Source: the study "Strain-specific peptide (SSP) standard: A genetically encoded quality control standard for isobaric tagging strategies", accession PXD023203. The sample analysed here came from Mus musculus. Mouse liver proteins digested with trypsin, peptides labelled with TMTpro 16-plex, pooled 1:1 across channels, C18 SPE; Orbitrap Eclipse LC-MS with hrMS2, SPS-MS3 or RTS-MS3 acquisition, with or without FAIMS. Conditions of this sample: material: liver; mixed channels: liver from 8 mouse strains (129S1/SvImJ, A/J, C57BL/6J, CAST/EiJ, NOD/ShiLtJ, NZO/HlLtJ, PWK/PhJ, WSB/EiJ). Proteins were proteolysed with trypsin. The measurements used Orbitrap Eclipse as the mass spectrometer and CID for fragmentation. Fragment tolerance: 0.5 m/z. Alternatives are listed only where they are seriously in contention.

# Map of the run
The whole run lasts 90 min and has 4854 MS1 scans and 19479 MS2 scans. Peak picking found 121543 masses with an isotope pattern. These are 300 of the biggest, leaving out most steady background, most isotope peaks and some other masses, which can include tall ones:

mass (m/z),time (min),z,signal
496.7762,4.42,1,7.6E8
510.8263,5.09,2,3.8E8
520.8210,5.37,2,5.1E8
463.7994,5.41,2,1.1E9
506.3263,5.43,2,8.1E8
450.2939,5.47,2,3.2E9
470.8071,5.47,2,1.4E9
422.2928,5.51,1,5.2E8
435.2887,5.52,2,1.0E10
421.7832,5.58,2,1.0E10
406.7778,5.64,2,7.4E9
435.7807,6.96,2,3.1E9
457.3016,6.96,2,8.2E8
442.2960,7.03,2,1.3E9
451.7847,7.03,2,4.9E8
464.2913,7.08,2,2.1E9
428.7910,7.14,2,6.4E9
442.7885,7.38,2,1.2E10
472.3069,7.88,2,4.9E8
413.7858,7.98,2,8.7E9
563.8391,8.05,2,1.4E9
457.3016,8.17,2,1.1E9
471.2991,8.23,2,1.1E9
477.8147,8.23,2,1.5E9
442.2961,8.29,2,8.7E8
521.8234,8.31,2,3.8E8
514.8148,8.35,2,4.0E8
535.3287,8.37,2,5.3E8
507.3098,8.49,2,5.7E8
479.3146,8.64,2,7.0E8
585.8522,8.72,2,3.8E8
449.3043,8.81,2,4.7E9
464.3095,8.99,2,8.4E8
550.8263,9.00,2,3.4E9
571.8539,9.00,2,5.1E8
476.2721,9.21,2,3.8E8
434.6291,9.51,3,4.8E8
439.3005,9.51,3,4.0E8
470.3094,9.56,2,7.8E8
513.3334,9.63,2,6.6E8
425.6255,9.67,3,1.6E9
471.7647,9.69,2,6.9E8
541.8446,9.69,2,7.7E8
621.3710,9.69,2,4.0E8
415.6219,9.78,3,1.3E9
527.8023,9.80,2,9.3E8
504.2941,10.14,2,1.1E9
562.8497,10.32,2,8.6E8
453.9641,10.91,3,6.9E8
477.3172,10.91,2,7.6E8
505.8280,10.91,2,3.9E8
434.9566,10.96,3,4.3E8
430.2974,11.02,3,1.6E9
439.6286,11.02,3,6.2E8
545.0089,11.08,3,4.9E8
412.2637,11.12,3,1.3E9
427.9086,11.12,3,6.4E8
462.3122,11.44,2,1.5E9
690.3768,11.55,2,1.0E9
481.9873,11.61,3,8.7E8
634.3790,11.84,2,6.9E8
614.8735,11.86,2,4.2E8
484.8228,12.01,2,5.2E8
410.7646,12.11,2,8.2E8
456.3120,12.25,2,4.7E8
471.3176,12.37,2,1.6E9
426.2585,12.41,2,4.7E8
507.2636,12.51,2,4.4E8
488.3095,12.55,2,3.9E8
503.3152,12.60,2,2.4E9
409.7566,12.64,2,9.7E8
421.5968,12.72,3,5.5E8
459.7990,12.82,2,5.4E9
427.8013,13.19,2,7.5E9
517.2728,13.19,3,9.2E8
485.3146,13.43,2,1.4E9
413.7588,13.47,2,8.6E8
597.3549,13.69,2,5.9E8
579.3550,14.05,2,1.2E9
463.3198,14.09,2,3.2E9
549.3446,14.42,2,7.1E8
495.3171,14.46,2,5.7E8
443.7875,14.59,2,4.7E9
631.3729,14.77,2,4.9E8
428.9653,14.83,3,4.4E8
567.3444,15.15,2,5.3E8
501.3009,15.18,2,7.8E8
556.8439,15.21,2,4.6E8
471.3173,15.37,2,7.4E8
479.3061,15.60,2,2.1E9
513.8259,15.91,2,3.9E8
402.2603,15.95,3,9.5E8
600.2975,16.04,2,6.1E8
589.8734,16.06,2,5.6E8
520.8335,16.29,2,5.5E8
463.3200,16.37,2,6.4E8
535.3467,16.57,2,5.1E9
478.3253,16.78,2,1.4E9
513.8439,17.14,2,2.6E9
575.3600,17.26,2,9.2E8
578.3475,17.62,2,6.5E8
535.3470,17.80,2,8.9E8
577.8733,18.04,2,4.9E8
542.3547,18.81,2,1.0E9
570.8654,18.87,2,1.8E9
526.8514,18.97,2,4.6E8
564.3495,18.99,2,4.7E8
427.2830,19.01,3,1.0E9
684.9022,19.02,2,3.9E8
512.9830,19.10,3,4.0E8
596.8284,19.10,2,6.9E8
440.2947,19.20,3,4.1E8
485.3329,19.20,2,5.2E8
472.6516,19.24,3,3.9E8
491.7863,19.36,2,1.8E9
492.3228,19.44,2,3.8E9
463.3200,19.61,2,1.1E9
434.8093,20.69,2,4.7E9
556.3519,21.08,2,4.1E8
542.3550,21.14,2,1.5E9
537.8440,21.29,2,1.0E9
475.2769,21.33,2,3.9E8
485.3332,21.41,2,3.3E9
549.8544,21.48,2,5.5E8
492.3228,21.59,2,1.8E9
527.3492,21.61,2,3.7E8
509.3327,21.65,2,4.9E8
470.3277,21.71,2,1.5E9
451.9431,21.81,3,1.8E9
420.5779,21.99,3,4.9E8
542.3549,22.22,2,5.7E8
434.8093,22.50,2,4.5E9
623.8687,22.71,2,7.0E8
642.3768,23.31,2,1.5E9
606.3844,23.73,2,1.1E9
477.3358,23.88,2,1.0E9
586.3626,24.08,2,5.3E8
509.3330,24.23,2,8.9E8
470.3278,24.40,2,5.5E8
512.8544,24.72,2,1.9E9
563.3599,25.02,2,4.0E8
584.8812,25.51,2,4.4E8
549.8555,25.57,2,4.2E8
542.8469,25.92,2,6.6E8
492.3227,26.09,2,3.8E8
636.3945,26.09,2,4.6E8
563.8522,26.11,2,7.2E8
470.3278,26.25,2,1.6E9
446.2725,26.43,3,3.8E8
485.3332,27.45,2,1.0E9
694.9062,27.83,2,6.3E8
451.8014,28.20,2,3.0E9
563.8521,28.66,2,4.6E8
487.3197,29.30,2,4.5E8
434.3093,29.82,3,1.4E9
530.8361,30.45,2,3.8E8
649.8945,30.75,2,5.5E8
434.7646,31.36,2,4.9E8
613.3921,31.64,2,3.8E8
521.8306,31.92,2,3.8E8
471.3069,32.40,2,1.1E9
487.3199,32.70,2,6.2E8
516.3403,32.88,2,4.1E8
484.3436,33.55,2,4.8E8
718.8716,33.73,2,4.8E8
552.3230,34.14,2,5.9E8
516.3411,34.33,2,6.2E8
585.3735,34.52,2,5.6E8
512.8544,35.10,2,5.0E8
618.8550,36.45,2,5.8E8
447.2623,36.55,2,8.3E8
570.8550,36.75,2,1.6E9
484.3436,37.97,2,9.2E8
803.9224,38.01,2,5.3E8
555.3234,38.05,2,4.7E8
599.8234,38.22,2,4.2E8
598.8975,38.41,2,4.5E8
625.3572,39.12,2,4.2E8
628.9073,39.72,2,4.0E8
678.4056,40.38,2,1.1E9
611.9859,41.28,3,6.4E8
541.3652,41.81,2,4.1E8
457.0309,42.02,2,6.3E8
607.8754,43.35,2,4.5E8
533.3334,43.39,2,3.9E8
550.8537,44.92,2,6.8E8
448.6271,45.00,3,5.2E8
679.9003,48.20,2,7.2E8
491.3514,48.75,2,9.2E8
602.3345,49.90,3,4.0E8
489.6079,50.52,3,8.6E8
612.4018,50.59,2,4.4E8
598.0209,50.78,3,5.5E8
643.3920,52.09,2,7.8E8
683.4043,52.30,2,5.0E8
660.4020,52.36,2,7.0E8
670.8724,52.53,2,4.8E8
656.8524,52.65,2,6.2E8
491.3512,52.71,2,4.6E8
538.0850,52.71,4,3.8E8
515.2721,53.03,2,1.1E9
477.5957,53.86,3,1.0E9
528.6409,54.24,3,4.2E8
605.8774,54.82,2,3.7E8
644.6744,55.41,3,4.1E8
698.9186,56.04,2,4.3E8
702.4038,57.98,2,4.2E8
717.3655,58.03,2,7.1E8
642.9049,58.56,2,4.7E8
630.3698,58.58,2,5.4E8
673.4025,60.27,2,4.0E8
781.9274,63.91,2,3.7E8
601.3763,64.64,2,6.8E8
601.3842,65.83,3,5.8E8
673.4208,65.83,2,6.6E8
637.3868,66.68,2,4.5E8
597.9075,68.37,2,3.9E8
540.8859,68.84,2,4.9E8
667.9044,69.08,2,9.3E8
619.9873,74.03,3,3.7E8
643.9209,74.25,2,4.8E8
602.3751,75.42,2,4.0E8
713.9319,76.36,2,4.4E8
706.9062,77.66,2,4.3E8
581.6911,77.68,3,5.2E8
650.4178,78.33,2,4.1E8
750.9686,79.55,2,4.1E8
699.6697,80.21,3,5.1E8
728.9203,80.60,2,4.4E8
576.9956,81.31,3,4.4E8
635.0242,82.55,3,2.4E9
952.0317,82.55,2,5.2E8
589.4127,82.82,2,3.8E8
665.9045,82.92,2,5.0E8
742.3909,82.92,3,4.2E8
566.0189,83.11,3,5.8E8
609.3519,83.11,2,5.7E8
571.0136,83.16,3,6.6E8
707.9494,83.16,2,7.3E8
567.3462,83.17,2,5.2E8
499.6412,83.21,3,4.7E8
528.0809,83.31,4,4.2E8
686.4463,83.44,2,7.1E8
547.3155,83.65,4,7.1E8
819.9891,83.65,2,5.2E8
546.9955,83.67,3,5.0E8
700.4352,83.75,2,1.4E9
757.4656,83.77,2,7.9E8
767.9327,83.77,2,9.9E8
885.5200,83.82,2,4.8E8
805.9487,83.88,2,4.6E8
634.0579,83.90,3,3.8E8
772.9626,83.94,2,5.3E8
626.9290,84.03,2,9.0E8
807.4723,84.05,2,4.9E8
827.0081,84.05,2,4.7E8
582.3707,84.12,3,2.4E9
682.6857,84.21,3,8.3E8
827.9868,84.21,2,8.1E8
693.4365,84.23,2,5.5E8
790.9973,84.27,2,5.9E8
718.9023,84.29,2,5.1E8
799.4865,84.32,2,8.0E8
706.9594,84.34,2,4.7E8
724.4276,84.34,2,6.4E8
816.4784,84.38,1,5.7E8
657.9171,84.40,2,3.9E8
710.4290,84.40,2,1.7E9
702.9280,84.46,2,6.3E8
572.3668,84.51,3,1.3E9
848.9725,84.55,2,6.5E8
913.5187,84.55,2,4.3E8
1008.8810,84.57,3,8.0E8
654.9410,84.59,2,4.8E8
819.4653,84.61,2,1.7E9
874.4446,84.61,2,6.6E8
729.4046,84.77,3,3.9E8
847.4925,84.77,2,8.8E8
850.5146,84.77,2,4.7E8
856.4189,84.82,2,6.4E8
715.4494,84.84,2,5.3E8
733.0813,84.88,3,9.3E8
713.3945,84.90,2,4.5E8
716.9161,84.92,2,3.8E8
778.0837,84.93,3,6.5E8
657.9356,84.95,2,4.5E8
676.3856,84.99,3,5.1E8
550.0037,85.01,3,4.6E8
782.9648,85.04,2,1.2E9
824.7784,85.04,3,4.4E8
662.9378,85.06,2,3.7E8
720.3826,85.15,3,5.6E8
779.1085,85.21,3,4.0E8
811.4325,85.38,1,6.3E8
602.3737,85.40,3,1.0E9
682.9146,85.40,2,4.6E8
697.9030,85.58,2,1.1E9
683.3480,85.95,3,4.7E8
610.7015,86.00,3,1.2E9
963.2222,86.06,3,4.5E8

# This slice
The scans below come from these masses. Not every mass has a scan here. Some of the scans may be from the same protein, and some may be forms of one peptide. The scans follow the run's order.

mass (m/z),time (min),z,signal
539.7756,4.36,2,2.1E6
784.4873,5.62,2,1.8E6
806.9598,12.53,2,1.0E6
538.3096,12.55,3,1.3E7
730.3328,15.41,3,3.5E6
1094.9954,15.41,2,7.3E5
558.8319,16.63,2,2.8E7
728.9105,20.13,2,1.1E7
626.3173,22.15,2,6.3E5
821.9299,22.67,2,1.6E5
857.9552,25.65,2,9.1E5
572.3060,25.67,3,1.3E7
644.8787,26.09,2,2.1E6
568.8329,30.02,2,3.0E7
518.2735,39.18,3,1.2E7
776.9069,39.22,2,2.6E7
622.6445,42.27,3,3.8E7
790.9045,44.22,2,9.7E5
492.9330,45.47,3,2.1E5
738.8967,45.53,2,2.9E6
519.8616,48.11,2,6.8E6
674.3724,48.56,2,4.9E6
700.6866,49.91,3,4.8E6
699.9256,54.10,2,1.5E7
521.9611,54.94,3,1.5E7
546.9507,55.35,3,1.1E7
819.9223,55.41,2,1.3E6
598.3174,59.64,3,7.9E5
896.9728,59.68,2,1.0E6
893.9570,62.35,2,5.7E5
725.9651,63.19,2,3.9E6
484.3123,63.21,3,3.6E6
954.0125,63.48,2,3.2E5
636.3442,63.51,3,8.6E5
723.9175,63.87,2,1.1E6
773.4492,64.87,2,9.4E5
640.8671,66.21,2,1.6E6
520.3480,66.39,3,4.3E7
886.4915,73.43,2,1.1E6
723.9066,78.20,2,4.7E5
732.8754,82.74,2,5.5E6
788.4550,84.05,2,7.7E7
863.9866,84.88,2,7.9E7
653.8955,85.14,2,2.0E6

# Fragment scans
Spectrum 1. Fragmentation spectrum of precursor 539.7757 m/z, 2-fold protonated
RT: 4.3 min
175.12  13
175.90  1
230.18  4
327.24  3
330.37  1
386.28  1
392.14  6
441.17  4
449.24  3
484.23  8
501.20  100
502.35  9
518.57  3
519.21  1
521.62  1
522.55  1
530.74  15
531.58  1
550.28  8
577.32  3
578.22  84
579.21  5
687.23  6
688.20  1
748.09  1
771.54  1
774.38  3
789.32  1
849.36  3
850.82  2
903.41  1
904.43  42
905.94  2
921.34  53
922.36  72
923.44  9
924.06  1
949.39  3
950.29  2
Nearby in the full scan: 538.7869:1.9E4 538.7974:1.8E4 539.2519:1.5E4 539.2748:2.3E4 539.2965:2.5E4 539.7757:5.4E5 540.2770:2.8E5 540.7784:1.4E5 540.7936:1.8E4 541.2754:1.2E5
Assignment: [TMTpro]-SDADNPR - moderate
Source protein: MHC class I heavy chain maturation peptide H-2D(D) (H2-D1, Q6RJ38), if the peptide is right
What each peak is:
y(1): 175.12
b(1): 392.14
y(4)-NH3: 484.23
y(4): 501.20
y(4) iso1: 502.35
p-H2O++: 530.74
a(3): 550.28
b(3): 578.22
b(3) iso1: 579.21
y(6): 687.23
y(6) iso1: 688.20
b(5)-H2O: 789.32
b(6): 904.43

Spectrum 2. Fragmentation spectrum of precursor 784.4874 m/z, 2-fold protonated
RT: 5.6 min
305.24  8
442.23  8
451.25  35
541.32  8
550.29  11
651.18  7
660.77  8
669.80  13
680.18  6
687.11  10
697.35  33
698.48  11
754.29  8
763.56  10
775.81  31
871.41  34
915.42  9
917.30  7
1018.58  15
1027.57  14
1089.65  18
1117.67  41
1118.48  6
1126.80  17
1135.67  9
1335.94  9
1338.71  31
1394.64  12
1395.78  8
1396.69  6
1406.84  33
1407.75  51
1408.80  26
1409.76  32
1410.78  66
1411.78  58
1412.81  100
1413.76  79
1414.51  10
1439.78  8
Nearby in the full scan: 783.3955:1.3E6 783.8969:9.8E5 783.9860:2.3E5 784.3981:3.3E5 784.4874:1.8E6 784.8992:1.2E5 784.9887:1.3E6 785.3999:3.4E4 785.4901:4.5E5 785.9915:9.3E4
Assignment: [TMTpro]-HVRPSHVK[TMTpro] - very high
Source protein: Pyrethroid hydrolase Ces2a (Ces2a, Q8QZR3)
What each peak is:
b(1): 442.23
y(1): 451.25
b(2): 541.32
y(2): 550.29
b(3)-NH3: 680.18
y(3): 687.11
b(3): 697.35
b(3) iso1: 698.48
p-H2O++: 775.81
y(5): 871.41
b(6): 1018.58
y(6): 1027.57
a(7): 1089.65
b(7): 1117.67
b(7) iso1: 1118.48
y(7): 1126.80

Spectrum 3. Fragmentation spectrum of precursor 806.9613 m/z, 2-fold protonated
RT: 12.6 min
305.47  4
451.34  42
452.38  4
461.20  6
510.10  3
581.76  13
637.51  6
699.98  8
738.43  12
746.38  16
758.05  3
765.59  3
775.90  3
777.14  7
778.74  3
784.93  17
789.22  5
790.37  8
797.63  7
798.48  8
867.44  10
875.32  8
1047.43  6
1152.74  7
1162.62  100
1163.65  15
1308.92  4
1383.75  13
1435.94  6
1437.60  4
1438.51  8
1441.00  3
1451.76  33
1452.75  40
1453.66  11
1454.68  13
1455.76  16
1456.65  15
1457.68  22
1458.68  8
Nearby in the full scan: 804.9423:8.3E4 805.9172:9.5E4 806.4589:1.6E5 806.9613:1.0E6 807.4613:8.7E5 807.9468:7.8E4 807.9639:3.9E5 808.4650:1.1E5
Assignment: [TMTpro]-RGVEETADK[TMTpro] - very high
Source protein: 17-beta-hydroxysteroid dehydrogenase 13 (Hsd17b13, Q8VCR2)
What each peak is:
y(1): 451.34
y(1) iso1: 452.38
b(1): 461.20
b(8)++: 581.76
y(3): 637.51
y(4): 738.43
b(4): 746.38
y(5): 867.44
b(7): 1047.43
y(8): 1152.74
b(8): 1162.62
b(8) iso1: 1163.65

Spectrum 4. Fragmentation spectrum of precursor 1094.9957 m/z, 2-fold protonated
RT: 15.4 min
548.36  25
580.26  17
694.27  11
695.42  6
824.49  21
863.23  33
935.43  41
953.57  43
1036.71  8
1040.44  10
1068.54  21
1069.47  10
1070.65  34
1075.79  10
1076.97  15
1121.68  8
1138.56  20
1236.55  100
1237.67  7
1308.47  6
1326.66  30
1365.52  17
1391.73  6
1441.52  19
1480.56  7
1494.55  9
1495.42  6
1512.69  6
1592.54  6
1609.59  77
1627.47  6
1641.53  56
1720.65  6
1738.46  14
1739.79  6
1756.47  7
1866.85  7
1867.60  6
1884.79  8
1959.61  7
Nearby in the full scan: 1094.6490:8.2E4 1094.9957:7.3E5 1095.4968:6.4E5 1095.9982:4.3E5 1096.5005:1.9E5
Assignment: [TMTpro]-QDAEDEEDEEDEK[TMTpro] - very high
Source protein: Nuclear migration protein nudC (Nudc, O35685)
What each peak is:
b(2): 548.36
y(2): 580.26
y(4): 824.49
b(5): 863.23
y(5)-H2O: 935.43
y(5): 953.57
y(6): 1068.54
y(6) iso1: 1069.47
b(7): 1121.68
b(8): 1236.55
b(8) iso1: 1237.67
y(8)-H2O: 1308.47
y(8): 1326.66
b(9): 1365.52
y(9): 1441.52
b(10): 1494.55
b(10) iso1: 1495.42
b(11)-NH3: 1592.54
b(11): 1609.59
y(11): 1641.53
b(12)-H2O: 1720.65
b(12): 1738.46
y(12)-NH3: 1739.79
y(12): 1756.47

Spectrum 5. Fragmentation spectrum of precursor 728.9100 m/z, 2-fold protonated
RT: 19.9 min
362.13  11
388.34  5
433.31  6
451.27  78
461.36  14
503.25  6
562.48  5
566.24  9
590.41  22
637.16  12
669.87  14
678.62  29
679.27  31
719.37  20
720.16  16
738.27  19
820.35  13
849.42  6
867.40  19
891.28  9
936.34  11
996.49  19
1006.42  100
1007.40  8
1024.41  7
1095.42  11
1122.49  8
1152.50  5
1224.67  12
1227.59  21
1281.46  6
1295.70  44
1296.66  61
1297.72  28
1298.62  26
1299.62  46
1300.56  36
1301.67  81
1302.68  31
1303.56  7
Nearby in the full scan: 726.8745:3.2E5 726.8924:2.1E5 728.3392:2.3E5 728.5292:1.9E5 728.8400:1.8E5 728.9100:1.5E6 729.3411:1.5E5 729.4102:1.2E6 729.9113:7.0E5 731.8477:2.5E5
Relative to scan 3, this peptide measures about 156.10 Da lighter. The peaks in common include scan 3's y(1), y(4) and y(5). Shifted by that mass: that scan's b(4) to 590.41 (b(3) here), b(7) to 891.28 (b(6) here), b(8) to 1006.42 (b(7) here), y(8) to 996.49 (y(6) here).
Assignment: [TMTpro]-GVEETADK[TMTpro] - very high
Source protein: 17-beta-hydroxysteroid dehydrogenase 13 (Hsd17b13, Q8VCR2)
What each peak is:
b(1): 362.13
y(1): 451.27
b(2): 461.36
a(3): 562.48
y(2): 566.24
b(3): 590.41
b(4): 719.37
y(4): 738.27
b(5): 820.35
y(5)-H2O: 849.42
y(5): 867.40
b(6): 891.28
y(6): 996.49
b(7): 1006.42
b(7) iso1: 1007.40
y(7): 1095.42

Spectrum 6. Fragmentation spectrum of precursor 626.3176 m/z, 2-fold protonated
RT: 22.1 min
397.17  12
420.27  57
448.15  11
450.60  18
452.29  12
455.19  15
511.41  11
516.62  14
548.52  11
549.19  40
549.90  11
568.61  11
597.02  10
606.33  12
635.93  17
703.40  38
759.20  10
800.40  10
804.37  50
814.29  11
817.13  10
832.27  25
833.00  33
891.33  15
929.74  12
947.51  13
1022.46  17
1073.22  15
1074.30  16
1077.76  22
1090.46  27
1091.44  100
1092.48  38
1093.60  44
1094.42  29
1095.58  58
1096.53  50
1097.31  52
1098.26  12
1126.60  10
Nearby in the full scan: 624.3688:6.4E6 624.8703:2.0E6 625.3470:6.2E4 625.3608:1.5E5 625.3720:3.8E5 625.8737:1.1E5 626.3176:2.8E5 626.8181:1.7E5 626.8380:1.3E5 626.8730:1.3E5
Assignment: [TMTpro]-DESPASWR - very high
Source protein: Protein phosphatase 1 regulatory subunit 12A (Ppp1r12a, Q9DBR7)
What each peak is:
b(1): 420.27
y(3): 448.15
b(2): 549.19
y(6): 703.40
b(5): 804.37
y(7)-H2O: 814.29
y(7): 832.27
b(6): 891.33

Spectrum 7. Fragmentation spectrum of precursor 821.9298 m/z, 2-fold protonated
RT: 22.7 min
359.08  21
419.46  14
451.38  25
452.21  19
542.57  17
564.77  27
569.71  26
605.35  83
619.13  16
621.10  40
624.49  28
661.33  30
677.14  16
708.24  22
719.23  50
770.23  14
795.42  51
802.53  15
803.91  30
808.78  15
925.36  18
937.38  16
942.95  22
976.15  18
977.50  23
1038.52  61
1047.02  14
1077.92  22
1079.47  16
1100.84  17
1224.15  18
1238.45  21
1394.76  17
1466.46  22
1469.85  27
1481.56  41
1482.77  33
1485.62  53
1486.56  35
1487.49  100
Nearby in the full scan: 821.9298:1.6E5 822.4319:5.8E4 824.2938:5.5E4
Assignment: [TMTpro]-C[Carbamidomethyl]VAC[Carbamidomethyl]ENPGK[TMTpro] - very high
Source protein: E3 SUMO-protein ligase RanBP2 (Ranbp2, Q9ERU9)
What each peak is:
y(1): 451.38
y(3): 605.35
y(4): 719.23
b(4): 795.42
b(6): 1038.52
y(7): 1079.47

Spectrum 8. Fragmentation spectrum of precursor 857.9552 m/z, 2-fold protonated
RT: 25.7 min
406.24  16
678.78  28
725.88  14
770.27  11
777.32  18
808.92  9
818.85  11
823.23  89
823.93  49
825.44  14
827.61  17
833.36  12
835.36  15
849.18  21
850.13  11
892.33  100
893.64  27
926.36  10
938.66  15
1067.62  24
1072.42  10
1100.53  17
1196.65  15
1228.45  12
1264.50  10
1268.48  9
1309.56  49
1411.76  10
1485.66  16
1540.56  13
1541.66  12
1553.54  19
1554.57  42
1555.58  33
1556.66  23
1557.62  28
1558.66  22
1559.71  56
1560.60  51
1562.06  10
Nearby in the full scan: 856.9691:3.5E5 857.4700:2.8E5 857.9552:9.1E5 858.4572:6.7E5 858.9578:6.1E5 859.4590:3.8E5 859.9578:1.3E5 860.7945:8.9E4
Assignment: [TMTpro]-TLEEDAHQQIAR - very high
Source protein: Phenazine biosynthesis-like domain-containing protein 1 (Pbld1, Q9DCG6)
What each peak is:
b(1): 406.24
b(9)++: 678.78
b(4): 777.32
y(7): 823.23
p-H2O++: 849.18
b(5): 892.33
y(8): 938.66
y(9): 1067.62
b(7): 1100.53
y(10): 1196.65
b(8): 1228.45
y(11): 1309.56
b(11): 1540.56
b(11) iso1: 1541.66

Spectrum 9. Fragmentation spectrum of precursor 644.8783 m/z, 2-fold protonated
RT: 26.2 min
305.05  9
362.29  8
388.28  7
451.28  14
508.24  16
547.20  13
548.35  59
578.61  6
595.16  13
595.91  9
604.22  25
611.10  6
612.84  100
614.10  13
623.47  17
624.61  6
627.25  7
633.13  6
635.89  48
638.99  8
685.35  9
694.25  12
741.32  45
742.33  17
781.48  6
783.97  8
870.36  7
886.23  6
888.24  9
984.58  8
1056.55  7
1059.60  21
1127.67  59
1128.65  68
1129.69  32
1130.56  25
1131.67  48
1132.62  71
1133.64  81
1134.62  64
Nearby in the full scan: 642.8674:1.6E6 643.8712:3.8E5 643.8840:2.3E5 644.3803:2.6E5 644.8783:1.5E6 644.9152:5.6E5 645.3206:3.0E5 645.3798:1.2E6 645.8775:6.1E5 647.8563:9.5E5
Assignment: [TMTpro]-GGGAFSGK[TMTpro] - high
Source protein: S-adenosylmethionine synthase isoform type-1 (Mat1a, Q91X83) (or a close relative)
What each peak is:
b(1): 362.29
y(1): 451.28
y(2): 508.24
b(4): 547.20
y(3): 595.16
p-H2O++: 635.89
b(5): 694.25
y(4): 742.33
b(6): 781.48
y(6): 870.36

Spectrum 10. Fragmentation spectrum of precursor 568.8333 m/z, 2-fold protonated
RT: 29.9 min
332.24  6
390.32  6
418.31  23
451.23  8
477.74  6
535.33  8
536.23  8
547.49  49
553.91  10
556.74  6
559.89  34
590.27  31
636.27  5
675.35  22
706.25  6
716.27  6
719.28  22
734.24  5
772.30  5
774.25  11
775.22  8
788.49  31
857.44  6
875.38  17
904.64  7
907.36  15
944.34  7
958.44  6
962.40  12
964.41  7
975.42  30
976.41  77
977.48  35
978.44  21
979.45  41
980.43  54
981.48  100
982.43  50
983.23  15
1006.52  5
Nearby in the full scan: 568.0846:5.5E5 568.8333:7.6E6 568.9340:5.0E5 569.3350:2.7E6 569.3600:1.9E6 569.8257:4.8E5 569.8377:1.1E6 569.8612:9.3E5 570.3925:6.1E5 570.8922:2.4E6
Assignment: [TMTpro]-IEQLSSR - very high
Source protein: Endoribonuclease LACTB2 (Lactb2, Q99KR3)
What each peak is:
y(3)-NH3: 332.24
a(1): 390.32
b(1): 418.31
b(2): 547.49
p-H2O++: 559.89
y(5): 590.27
b(3): 675.35
y(6): 719.28
b(4): 788.49
b(5)-H2O: 857.44
b(5): 875.38
b(6): 962.40

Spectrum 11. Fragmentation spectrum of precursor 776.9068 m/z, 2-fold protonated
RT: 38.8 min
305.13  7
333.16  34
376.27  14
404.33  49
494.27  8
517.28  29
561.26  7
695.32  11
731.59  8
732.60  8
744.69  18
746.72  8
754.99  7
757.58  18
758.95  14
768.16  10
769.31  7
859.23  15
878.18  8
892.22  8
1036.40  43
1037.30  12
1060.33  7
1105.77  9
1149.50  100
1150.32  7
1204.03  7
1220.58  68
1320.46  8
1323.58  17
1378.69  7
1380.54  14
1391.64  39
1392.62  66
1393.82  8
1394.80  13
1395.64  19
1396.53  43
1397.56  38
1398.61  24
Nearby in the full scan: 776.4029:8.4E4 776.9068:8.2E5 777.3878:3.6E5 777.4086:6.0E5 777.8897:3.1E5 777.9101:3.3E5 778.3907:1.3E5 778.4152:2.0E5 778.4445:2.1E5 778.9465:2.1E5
Assignment: [TMTpro]-VIGSGC[Carbamidomethyl]NLDSAR - very high
Source protein: L-lactate dehydrogenase A chain (Ldha, P06151) (or a close relative)
What each peak is:
y(3): 333.16
a(1): 376.27
b(1): 404.33
b(2): 517.28
y(5): 561.26
p-H2O++: 768.16
y(8): 892.22
y(10): 1036.40
y(10) iso1: 1037.30
y(11): 1149.50
y(11) iso1: 1150.32
b(9): 1220.58
b(11): 1378.69

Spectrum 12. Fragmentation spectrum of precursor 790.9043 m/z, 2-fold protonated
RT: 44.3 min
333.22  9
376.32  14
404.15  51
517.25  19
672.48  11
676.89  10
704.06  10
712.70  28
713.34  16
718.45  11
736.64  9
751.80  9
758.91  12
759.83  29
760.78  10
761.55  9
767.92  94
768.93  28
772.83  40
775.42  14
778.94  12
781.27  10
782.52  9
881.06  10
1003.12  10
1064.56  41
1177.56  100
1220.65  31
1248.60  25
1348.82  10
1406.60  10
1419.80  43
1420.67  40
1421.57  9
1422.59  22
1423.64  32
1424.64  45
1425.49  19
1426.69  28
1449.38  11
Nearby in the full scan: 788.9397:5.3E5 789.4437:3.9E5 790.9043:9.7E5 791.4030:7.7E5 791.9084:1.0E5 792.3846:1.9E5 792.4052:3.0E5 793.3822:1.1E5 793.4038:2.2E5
Assignment: [TMTpro]-VIGS[Formyl]GC[Carbamidomethyl]NLDSAR - very low; else [TMTpro]-VIGSGC[Carbamidomethyl]NLDS[Formyl]AR - very low
Too few site-determining ions to place the modification firmly.
Source protein: L-lactate dehydrogenase A chain (Ldha, P06151) (or a close relative), if the peptide is right
What each peak is for the leading candidate:
y(3): 333.22
a(1): 376.32
b(1): 404.15
b(2): 517.25
a(5): 718.45
y(10): 1064.56
y(11): 1177.56
b(9): 1248.60
b(11): 1406.60

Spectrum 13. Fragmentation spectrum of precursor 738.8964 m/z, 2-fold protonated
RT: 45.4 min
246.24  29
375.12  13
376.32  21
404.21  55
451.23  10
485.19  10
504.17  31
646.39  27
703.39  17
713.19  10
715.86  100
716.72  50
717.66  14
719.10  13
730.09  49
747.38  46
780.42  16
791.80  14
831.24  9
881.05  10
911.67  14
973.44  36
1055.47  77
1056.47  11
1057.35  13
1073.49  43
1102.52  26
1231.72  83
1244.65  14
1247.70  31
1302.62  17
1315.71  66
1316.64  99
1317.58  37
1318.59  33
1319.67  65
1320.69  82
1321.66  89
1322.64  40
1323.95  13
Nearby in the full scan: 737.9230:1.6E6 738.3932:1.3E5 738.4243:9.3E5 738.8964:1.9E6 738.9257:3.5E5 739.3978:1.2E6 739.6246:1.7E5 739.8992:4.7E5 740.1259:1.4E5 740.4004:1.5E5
Assignment: [TMTpro]-VT[Formyl]LTPEEEAR - high
Source protein: L-lactate dehydrogenase A chain (Ldha, P06151)
What each peak is:
y(2): 246.24
y(3): 375.12
a(1): 376.32
b(1): 404.21
y(4): 504.17
b(3): 646.39
y(6)-NH3: 713.19
p-H2O++: 730.09
b(4): 747.38
y(7): 831.24
b(6): 973.44
y(9): 1073.49
b(7): 1102.52
b(8): 1231.72
b(9): 1302.62

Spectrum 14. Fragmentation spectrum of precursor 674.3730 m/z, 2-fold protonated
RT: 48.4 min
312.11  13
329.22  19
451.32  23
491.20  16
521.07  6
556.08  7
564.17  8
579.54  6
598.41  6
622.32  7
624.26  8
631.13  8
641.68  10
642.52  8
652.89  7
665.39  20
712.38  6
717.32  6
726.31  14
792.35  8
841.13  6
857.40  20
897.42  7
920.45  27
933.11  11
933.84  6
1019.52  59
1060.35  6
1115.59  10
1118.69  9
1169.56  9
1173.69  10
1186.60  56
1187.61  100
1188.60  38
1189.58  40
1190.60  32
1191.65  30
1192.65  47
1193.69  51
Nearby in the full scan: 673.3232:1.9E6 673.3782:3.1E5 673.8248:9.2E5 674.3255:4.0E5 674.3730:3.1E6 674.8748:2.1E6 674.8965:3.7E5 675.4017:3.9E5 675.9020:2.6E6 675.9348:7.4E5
Assignment: [TMTpro]-GEMGLGAVPGR - very high
Source protein: Putative hydroxypyruvate isomerase (Hyi, Q8R1F5)
What each peak is:
y(3)-NH3: 312.11
y(3): 329.22
b(2): 491.20
b(3): 622.32
p-H2O++: 665.39
y(8): 726.31
b(5): 792.35
y(9): 857.40
b(7): 920.45
b(8): 1019.52
b(10): 1173.69

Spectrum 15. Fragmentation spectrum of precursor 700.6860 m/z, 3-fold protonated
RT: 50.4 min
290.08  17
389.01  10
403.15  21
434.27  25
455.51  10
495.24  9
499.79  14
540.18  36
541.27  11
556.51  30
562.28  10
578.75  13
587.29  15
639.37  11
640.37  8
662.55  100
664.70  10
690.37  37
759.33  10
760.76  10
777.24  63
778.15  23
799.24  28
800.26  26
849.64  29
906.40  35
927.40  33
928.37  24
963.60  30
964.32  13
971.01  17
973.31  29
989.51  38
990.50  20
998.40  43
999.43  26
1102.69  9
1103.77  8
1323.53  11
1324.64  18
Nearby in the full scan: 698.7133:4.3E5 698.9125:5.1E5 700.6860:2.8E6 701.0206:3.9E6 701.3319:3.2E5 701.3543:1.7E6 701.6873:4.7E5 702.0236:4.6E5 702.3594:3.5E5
Assignment: [TMTpro]-EQQSPDIAQC[Carbamidomethyl]VHLDR - very high
Source protein: S-adenosylmethionine synthase isoform type-1 (Mat1a, Q91X83)
What each peak is:
y(2): 290.08
y(3): 403.15
b(1): 434.27
b(6)++: 495.24
y(8)++: 499.79
y(4): 540.18
y(4) iso1: 541.27
y(9)++ or y(14)+++: 556.51
b(2): 562.28
b(8)++: 587.29
y(5): 639.37
y(11)++: 662.55
b(3): 690.37
b(4)-H2O: 759.33
y(13)-H2O++: 760.76
b(4): 777.24
b(4) iso1: 778.15
y(6): 799.24
b(12)++: 849.64
b(13)++: 906.40
y(7): 927.40
y(7) iso1: 928.37
b(14)++: 963.60
b(6): 989.51
b(6) iso1: 990.50
y(8): 998.40
y(8) iso1: 999.43
b(7): 1102.69
y(11): 1323.53

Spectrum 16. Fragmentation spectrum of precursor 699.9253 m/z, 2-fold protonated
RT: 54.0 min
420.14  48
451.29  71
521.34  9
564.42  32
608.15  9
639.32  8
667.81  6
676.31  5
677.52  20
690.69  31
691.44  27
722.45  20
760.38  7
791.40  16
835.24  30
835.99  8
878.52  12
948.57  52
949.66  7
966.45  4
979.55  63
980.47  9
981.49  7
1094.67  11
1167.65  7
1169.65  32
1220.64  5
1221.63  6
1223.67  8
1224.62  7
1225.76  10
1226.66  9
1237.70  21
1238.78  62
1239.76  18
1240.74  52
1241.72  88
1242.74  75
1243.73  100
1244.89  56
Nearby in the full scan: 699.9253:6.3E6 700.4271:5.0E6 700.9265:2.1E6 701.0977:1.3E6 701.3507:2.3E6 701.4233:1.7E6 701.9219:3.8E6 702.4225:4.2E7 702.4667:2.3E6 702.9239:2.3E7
Assignment: [TMTpro]-DTSNLLK[TMTpro] - very high
Source protein: Cysteine sulfinic acid decarboxylase (Csad, Q9DBE0)
What each peak is:
b(1): 420.14
y(1): 451.29
b(2): 521.34
y(2): 564.42
b(3): 608.15
y(3): 677.52
p-H2O++: 690.69
b(4): 722.45
y(4): 791.40
b(5): 835.24
y(5): 878.52
b(6): 948.57
b(6) iso1: 949.66
y(6): 979.55
y(6) iso1: 980.47

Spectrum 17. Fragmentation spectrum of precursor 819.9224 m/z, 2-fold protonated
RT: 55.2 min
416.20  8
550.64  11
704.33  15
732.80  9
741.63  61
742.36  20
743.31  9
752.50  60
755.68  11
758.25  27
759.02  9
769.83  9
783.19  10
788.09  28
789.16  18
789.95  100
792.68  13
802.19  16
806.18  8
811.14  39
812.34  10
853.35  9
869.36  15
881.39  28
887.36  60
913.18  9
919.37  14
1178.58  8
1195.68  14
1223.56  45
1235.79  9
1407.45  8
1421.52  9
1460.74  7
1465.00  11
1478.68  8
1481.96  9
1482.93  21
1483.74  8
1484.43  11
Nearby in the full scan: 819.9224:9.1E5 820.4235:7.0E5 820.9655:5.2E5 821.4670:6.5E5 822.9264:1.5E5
Assignment: [TMTpro]-VNPDEVGGEALGR, carrying a sodium ion in place of a proton (+21.982 Da) at an undetermined site - high
Source protein: Hemoglobin subunit beta-2 (Hbb-b2, P02089) (or a close relative)
What each peak is:
y(4): 416.20
b(4): 752.50
y(8): 758.25
p-H2O++: 811.14
a(5): 853.35
y(9)-H2O: 869.36
b(5): 881.39
y(9): 887.36
b(9): 1223.56
y(12): 1235.79
b(11): 1407.45

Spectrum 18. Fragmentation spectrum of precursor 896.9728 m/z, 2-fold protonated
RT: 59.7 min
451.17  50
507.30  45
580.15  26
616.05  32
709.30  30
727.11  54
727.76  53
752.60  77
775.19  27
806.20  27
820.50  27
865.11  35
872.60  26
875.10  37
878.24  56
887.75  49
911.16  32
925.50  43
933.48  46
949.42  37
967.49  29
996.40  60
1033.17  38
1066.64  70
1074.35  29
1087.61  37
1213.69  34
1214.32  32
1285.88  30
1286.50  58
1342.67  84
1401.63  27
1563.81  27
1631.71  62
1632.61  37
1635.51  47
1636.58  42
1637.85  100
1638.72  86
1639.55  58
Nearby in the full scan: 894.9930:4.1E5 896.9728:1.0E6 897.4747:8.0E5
Assignment: [TMTpro]-SDMNSQVFEK[TMTpro] - very high
Source protein: Transport and Golgi organization protein 1 homolog (Mia3, Q8BI84)
What each peak is:
y(1): 451.17
b(2): 507.30
y(2): 580.15
y(3)-H2O: 709.30
b(4): 752.60
p-H2O++: 887.75
b(6): 967.49
b(7): 1066.64
b(8): 1213.69
y(8): 1286.50
b(9): 1342.67
y(9): 1401.63

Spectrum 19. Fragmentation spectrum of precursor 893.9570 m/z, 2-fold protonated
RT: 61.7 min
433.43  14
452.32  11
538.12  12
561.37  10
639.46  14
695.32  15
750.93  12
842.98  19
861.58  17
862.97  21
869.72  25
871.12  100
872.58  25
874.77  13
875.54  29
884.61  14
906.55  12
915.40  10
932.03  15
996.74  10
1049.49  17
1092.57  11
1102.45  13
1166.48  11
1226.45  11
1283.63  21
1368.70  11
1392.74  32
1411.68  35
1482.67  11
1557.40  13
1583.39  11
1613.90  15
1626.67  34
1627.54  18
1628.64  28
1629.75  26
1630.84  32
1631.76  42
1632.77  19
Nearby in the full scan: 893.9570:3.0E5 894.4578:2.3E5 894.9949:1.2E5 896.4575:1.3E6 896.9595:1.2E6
Assignment: [TMTpro]-AGAGSATLS[Formyl]MAYAGAR - very low
Source protein: Malate dehydrogenase, mitochondrial (Mdh2, P08249), if the peptide is right
What each peak is:
b(2): 433.43
b(4): 561.37
b(8)-H2O: 915.40
y(12): 1226.45
y(13): 1283.63
y(15): 1411.68

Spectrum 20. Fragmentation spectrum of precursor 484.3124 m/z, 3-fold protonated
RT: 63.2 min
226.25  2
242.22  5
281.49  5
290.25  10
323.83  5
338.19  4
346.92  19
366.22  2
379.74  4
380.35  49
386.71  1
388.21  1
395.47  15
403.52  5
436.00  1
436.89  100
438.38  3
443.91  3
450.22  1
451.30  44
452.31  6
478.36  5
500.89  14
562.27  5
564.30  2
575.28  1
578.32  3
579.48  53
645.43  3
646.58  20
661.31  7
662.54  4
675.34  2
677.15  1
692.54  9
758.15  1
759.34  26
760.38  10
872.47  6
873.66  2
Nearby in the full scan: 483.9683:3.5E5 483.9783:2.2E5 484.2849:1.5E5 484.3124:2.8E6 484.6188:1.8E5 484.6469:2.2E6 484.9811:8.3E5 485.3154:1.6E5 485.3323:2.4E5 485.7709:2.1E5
Assignment: [TMTpro]-QAAAILQK[TMTpro] - very high
Source protein: Putative hydroxypyruvate isomerase (Hyi, Q8R1F5)
What each peak is:
y(2)++: 290.25
b(4)++: 323.83
y(3)++: 346.92
b(5)++: 380.35
y(4)++: 403.52
b(6)++: 436.89
y(1): 451.30
y(1) iso1: 452.31
p-H2O+++: 478.36
b(7)++: 500.89
y(2): 579.48
b(4): 646.58
y(3): 692.54
b(5): 759.34
b(5) iso1: 760.38
b(6): 872.47
b(6) iso1: 873.66

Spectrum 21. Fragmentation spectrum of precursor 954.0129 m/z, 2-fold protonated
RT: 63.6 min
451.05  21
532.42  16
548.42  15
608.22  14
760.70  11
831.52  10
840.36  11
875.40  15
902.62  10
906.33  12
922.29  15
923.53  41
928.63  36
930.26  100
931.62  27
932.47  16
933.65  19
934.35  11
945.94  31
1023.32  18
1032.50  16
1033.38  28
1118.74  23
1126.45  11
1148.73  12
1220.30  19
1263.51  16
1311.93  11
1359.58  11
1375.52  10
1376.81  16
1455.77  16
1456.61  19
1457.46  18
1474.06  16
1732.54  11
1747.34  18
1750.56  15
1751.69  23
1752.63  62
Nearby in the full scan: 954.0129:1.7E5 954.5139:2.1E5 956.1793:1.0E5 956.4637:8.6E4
Assignment: [TMTpro]-NINNDTTYCIK[TMTpro] - very high
Source protein: Endoribonuclease LACTB2 (Lactb2, Q99KR3)
What each peak is:
y(1): 451.05
b(2): 532.42
b(5): 875.40
y(5): 931.62
y(5) iso1: 932.47
p-NH3++: 945.94
y(6): 1032.50
y(9): 1375.52
b(10): 1456.61
b(10) iso1: 1457.46

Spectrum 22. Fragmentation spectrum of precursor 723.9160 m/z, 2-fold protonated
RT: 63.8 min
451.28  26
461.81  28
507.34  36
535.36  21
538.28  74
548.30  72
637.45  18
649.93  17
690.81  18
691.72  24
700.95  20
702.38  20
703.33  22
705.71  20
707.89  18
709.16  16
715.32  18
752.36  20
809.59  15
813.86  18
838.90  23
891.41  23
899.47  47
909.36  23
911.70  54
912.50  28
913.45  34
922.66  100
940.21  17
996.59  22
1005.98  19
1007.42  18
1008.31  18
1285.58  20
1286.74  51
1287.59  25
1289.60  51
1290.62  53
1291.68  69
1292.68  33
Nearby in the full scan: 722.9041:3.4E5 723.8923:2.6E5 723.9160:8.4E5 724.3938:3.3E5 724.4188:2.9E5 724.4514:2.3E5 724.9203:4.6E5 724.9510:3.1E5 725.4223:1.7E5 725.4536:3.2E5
Assignment: [TMTpro]-TTMNFPK[TMTpro] - very high
Source protein: Regulator of microtubule dynamics protein 2 (Rmdn2, Q8BSE0)
What each peak is:
y(1): 451.28
b(2): 507.34
y(2): 548.30
b(4): 752.36
y(4): 809.59
b(5): 899.47
b(6): 996.59

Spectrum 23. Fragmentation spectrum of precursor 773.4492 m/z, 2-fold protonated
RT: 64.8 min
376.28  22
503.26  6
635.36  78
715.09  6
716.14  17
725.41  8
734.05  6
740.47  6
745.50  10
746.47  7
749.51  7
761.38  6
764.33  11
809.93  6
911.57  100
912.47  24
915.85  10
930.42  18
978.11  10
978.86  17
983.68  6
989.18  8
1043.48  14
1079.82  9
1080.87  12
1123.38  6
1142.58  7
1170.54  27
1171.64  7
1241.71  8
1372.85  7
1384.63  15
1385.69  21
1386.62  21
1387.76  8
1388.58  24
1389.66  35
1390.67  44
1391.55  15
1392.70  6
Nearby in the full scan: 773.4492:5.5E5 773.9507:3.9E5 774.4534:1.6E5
Assignment: [TMTpro]-AGSDPVVIVSAAR - very high
Source protein: Acetyl-CoA acetyltransferase, cytosolic (Acat2, Q8CAY6)
What each peak is:
b(1): 376.28
y(5): 503.26
b(4): 635.36
p-H2O++: 764.33
y(9): 911.57
b(7): 930.42
b(8): 1043.48
b(9): 1142.58
y(12): 1170.54
y(12) iso1: 1171.64

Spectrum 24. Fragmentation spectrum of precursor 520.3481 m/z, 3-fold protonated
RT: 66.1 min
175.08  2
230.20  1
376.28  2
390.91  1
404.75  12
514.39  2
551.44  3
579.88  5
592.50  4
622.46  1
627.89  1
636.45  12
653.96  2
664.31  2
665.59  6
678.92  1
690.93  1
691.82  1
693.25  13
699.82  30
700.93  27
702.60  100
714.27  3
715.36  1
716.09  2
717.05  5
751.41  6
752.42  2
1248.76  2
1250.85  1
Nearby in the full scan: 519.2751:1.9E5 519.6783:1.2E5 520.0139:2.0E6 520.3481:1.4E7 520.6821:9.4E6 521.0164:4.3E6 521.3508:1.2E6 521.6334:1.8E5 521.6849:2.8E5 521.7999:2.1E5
Assignment: [TMTpro]-AK[TMTpro]PPVGLLR - very high
Source protein: Pyrethroid hydrolase Ces2a (Ces2a, Q8QZR3)
What each peak is:
y(1): 175.08
b(2)++: 404.75
p-H2O+++: 514.39
b(5)++: 551.44
b(6)++: 579.88
y(8)++: 592.50
b(7)++: 636.45
b(8)++: 693.25
y(7): 751.41
y(7) iso1: 752.42

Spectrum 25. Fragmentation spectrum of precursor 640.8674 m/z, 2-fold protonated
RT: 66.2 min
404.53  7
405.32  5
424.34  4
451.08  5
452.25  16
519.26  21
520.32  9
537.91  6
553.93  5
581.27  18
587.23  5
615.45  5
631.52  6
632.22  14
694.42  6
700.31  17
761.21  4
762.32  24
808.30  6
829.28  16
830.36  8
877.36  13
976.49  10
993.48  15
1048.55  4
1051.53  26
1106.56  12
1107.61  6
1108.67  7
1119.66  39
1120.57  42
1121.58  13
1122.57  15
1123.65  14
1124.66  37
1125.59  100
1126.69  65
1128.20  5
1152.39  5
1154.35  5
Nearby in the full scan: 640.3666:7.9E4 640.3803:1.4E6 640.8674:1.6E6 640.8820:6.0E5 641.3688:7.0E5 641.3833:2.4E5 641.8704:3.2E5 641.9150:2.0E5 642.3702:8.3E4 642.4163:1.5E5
Assignment: [TMTpro]-FELNGQLR - very high
Source protein: Pyruvate carboxylase, mitochondrial (Pc, Q05920)
What each peak is:
a(1): 424.34
b(1): 452.25
b(2): 581.27
y(5): 587.23
b(3): 694.42
y(6): 700.31
b(4): 808.30
y(7): 829.28
y(7) iso1: 830.36
b(6)-NH3: 976.49
b(6): 993.48
b(7): 1106.56
b(7) iso1: 1107.61

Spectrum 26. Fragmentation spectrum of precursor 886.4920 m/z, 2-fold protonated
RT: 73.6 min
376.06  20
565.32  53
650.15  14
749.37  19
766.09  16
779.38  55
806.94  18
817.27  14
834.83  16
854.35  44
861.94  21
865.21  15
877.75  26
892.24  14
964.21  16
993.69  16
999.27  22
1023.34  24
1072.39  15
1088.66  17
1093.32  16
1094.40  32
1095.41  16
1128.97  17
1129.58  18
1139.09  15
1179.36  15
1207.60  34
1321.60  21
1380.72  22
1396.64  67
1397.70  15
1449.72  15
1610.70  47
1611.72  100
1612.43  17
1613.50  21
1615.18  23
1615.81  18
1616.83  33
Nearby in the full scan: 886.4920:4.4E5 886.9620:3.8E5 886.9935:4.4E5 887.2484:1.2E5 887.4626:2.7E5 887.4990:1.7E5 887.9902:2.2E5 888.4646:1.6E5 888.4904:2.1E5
Assignment: [TMTpro]-SEEEIMAINK[TMTpro] - very high
Source protein: a variant or close relative of Pyrethroid hydrolase Ces2a (Ces2a, Q8QZR3)
What each peak is:
y(2): 565.32
b(3): 650.15
y(4): 749.37
b(4): 779.38
p-H2O++: 877.75
y(6): 993.69
b(6): 1023.34
b(7): 1094.40
b(7) iso1: 1095.41
b(8): 1207.60
b(9): 1321.60
y(9): 1380.72

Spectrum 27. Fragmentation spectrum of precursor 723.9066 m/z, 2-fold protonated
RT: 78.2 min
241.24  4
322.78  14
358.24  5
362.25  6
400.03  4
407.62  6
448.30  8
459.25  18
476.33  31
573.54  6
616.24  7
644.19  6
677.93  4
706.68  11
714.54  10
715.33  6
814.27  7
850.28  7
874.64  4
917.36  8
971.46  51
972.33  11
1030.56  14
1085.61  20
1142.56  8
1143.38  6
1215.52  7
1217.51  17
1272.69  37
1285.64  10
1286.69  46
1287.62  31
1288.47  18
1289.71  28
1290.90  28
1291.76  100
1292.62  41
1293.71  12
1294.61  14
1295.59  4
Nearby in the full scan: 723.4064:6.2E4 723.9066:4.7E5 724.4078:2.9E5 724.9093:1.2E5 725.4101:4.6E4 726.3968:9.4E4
Assignment: [TMTpro]-GNPAAVCLLER - very high
Source protein: Phenazine biosynthesis-like domain-containing protein 1 (Pbld1, Q9DCG6) (or a close relative)
What each peak is:
b(1): 362.25
a(2): 448.30
b(2)-NH3: 459.25
b(2): 476.33
y(8): 874.64
b(7): 917.36
y(9): 971.46
y(9) iso1: 972.33
b(8): 1030.56
y(10): 1085.61
b(10): 1272.69

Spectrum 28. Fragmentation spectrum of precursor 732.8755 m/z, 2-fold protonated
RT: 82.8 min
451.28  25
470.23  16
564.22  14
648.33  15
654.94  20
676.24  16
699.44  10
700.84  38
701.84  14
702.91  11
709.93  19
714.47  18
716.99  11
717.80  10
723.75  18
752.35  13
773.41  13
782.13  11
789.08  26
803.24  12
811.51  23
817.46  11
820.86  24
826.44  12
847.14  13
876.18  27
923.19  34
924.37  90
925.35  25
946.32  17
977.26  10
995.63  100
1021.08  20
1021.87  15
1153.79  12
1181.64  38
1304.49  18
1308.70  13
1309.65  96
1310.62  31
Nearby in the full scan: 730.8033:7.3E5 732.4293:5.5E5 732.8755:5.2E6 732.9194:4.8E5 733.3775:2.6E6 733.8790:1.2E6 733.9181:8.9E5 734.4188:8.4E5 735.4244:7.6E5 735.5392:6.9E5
Assignment: [TMTpro]-VDEYLAWQH - very high
Source protein: Glutathione S-transferase theta-1 (Gstt1, Q64471) (or a close relative)
What each peak is:
y(3): 470.23
b(3): 648.33
p-H2O++: 723.75
b(4): 811.51
y(6): 817.46
b(5): 924.37
b(5) iso1: 925.35
y(7): 946.32
b(6): 995.63
b(7): 1181.64
b(8): 1309.65
b(8) iso1: 1310.62

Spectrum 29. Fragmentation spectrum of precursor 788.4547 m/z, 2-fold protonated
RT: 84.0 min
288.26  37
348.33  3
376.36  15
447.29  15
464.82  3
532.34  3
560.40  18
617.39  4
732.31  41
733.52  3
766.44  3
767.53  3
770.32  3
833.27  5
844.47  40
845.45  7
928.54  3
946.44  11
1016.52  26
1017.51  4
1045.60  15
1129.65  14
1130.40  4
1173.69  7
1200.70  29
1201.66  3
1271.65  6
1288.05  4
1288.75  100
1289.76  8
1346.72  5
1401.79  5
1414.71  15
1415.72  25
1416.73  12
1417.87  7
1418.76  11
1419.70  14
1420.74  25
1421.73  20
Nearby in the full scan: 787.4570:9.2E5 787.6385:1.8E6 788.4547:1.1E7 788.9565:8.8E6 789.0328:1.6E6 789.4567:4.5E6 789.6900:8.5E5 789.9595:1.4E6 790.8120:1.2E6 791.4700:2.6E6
Assignment: [TMTpro]-AAIGDTLVQDIR - very high
Source protein: Phenazine biosynthesis-like domain-containing protein 1 (Pbld1, Q9DCG6) (or a close relative)
What each peak is:
y(2): 288.26
a(1): 348.33
b(1): 376.36
b(2): 447.29
a(3): 532.34
b(3): 560.40
b(4): 617.39
b(5): 732.31
y(7): 844.47
y(7) iso1: 845.45
b(7)-H2O: 928.54
b(7): 946.44
y(9): 1016.52
y(9) iso1: 1017.51
b(8): 1045.60
y(10): 1129.65
b(9): 1173.69
y(11): 1200.70
y(11) iso1: 1201.66
b(10)-NH3: 1271.65
b(10): 1288.75
b(10) iso1: 1289.76
b(11): 1401.79

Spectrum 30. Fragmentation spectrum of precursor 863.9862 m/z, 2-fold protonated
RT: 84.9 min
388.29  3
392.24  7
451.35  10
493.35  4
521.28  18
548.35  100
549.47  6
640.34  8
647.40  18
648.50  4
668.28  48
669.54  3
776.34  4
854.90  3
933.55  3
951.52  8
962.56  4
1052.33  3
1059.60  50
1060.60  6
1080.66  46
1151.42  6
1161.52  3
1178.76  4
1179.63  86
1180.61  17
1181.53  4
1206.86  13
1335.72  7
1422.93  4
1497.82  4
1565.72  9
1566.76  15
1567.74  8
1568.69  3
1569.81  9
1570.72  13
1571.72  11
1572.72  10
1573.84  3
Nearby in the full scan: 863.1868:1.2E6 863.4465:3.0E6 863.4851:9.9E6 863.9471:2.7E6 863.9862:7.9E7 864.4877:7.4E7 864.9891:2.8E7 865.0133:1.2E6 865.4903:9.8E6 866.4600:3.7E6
Assignment: [TMTpro]-SEFPWEVPK[TMTpro] - very high
Source protein: S-adenosylmethionine synthase isoform type-1 (Mat1a, Q91X83)
What each peak is:
b(1): 392.24
y(1): 451.35
a(2): 493.35
b(2): 521.28
y(2): 548.35
y(2) iso1: 549.47
a(3): 640.34
y(3): 647.40
y(3) iso1: 648.50
b(3): 668.28
y(4): 776.34
p-H2O++: 854.90
b(5)-H2O: 933.55
b(5): 951.52
y(5): 962.56
y(6): 1059.60
y(6) iso1: 1060.60
b(6): 1080.66
b(7)-H2O: 1161.52
b(7): 1179.63
b(7) iso1: 1180.61
y(7): 1206.86
y(8): 1335.72

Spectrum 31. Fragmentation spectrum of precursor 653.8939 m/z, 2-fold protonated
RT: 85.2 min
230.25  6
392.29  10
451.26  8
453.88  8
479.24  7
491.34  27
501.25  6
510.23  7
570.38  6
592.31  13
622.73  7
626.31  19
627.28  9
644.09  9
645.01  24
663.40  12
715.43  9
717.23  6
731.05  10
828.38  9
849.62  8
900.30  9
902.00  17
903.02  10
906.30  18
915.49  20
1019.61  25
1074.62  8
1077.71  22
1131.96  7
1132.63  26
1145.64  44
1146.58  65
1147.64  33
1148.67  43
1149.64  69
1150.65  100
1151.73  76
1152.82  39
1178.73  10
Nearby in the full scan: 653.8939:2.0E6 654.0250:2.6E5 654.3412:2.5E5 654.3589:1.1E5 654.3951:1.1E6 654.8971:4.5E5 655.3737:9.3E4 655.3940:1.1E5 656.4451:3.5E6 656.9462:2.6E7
Assignment: [TMTpro]-SSLAWGLLR - very high
Source protein: ATP-binding cassette sub-family C member 6 (Abcc6, Q9R1S7)
What each peak is:
b(1): 392.29
a(2): 451.26
b(2): 479.24
b(3): 592.31
y(5)-H2O: 626.31
y(5)-H2O iso1: 627.28
p-H2O++: 645.01
b(4): 663.40
y(6): 715.43
y(7): 828.38
b(5): 849.62
y(8): 915.49
b(7): 1019.61
b(8): 1132.63

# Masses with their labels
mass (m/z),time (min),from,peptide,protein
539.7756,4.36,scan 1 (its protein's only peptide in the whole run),[TMTpro]-SDADNPR (uncertain),"H2-D1, if the peptide is right (rests on one peptide)"
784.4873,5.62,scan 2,[TMTpro]-HVRPSHVK[TMTpro],Ces2a
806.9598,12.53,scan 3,[TMTpro]-RGVEETADK[TMTpro],Hsd17b13
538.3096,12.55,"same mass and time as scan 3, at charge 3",[TMTpro]-RGVEETADK[TMTpro],Hsd17b13
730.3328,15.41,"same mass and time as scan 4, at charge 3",[TMTpro]-QDAEDEEDEEDEK[TMTpro],Nudc
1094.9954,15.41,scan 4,[TMTpro]-QDAEDEEDEEDEK[TMTpro],Nudc
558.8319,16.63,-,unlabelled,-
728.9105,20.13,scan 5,[TMTpro]-GVEETADK[TMTpro],Hsd17b13
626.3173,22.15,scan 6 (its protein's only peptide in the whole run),[TMTpro]-DESPASWR,Ppp1r12a (rests on one peptide)
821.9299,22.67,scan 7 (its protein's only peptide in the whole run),[TMTpro]-C[Carbamidomethyl]VAC[Carbamidomethyl]ENPGK[TMTpro],Ranbp2 (rests on one peptide)
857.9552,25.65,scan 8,[TMTpro]-TLEEDAHQQIAR,Pbld1
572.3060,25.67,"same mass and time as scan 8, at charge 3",[TMTpro]-TLEEDAHQQIAR,Pbld1
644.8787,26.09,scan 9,[TMTpro]-GGGAFSGK[TMTpro],Mat1a (or a close relative)
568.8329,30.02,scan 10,[TMTpro]-IEQLSSR,Lactb2
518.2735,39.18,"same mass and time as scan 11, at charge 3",[TMTpro]-VIGSGC[Carbamidomethyl]NLDSAR,Ldha (or a close relative)
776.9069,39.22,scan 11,[TMTpro]-VIGSGC[Carbamidomethyl]NLDSAR,Ldha (or a close relative)
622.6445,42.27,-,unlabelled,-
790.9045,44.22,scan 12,[TMTpro]-VIGS[Formyl]GC[Carbamidomethyl]NLDSAR (only a guess),"Ldha (or a close relative), if the peptide is right"
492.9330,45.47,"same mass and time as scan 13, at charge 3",[TMTpro]-VT[Formyl]LTPEEEAR,Ldha
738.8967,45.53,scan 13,[TMTpro]-VT[Formyl]LTPEEEAR,Ldha
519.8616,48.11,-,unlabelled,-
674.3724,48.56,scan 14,[TMTpro]-GEMGLGAVPGR,Hyi
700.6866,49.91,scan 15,[TMTpro]-EQQSPDIAQC[Carbamidomethyl]VHLDR,Mat1a
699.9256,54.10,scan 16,[TMTpro]-DTSNLLK[TMTpro],Csad
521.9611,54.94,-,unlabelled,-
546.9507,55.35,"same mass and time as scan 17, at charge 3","[TMTpro]-VNPDEVGGEALGR plus a sodium ion in place of a proton (+21.982 Da), site not determined",Hbb-b2 (or a close relative)
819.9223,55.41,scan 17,"[TMTpro]-VNPDEVGGEALGR, carrying a sodium ion in place of a proton (+21.982 Da) at an undetermined site",Hbb-b2 (or a close relative)
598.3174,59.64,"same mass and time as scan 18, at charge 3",[TMTpro]-SDMNSQVFEK[TMTpro],Mia3
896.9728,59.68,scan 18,[TMTpro]-SDMNSQVFEK[TMTpro],Mia3
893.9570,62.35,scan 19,[TMTpro]-AGAGSATLS[Formyl]MAYAGAR (only a guess),"Mdh2, if the peptide is right"
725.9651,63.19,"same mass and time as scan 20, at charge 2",[TMTpro]-QAAAILQK[TMTpro],Hyi
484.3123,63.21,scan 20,[TMTpro]-QAAAILQK[TMTpro],Hyi
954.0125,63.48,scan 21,[TMTpro]-NINNDTTYCIK[TMTpro],Lactb2
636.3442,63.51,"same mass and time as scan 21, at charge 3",[TMTpro]-NINNDTTYCIK[TMTpro],Lactb2
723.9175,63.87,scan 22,[TMTpro]-TTMNFPK[TMTpro],Rmdn2
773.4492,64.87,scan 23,[TMTpro]-AGSDPVVIVSAAR,Acat2
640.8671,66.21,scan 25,[TMTpro]-FELNGQLR,Pc
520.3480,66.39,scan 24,[TMTpro]-AK[TMTpro]PPVGLLR,Ces2a
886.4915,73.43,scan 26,[TMTpro]-SEEEIMAINK[TMTpro],a variant or close relative of Ces2a
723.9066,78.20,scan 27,[TMTpro]-GNPAAVCLLER,Pbld1 (or a close relative)
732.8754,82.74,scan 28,[TMTpro]-VDEYLAWQH,Gstt1 (or a close relative)
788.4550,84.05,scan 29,[TMTpro]-AAIGDTLVQDIR,Pbld1 (or a close relative)
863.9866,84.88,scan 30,[TMTpro]-SEFPWEVPK[TMTpro],Mat1a
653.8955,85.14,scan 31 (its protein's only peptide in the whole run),[TMTpro]-SSLAWGLLR,Abcc6 (rests on one peptide)

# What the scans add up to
- Scans 2, 24 and 26: 3 peptides of Pyrethroid hydrolase Ces2a (Ces2a, Q8QZR3) or of its close relatives.
- Scans 3 and 5: 2 peptides of 17-beta-hydroxysteroid dehydrogenase 13 (Hsd17b13, Q8VCR2). These scans cover residues 71-79 of its 304 residues.
- Scans 8, 27 and 29: 3 peptides of Phenazine biosynthesis-like domain-containing protein 1 (Pbld1, Q9DCG6). These scans cover residues 18-40 and 142-153 of its 288 residues. 2 of the peptides could also come from a close relative.
- Scans 9, 15 and 30: 3 peptides of S-adenosylmethionine synthase isoform type-1 (Mat1a, Q91X83). These scans cover residues 112-126, 279-286 and 384-392 of its 396 residues. 1 of the peptides could also come from a close relative.
- Scans 10 and 21: 2 peptides of Endoribonuclease LACTB2 (Lactb2, Q99KR3). These scans cover residues 8-14 and 92-102 of its 288 residues.
- Scans 11 and 13: 2 peptides of L-lactate dehydrogenase A chain (Ldha, P06151). These scans cover residues 158-169 and 306-315 of its 332 residues. 1 of the peptides could also come from a close relative. Scan 12 may belong here too.
- Scans 14 and 20: 2 peptides of Putative hydroxypyruvate isomerase (Hyi, Q8R1F5). These scans cover residues 72-82 and 168-175 of its 277 residues.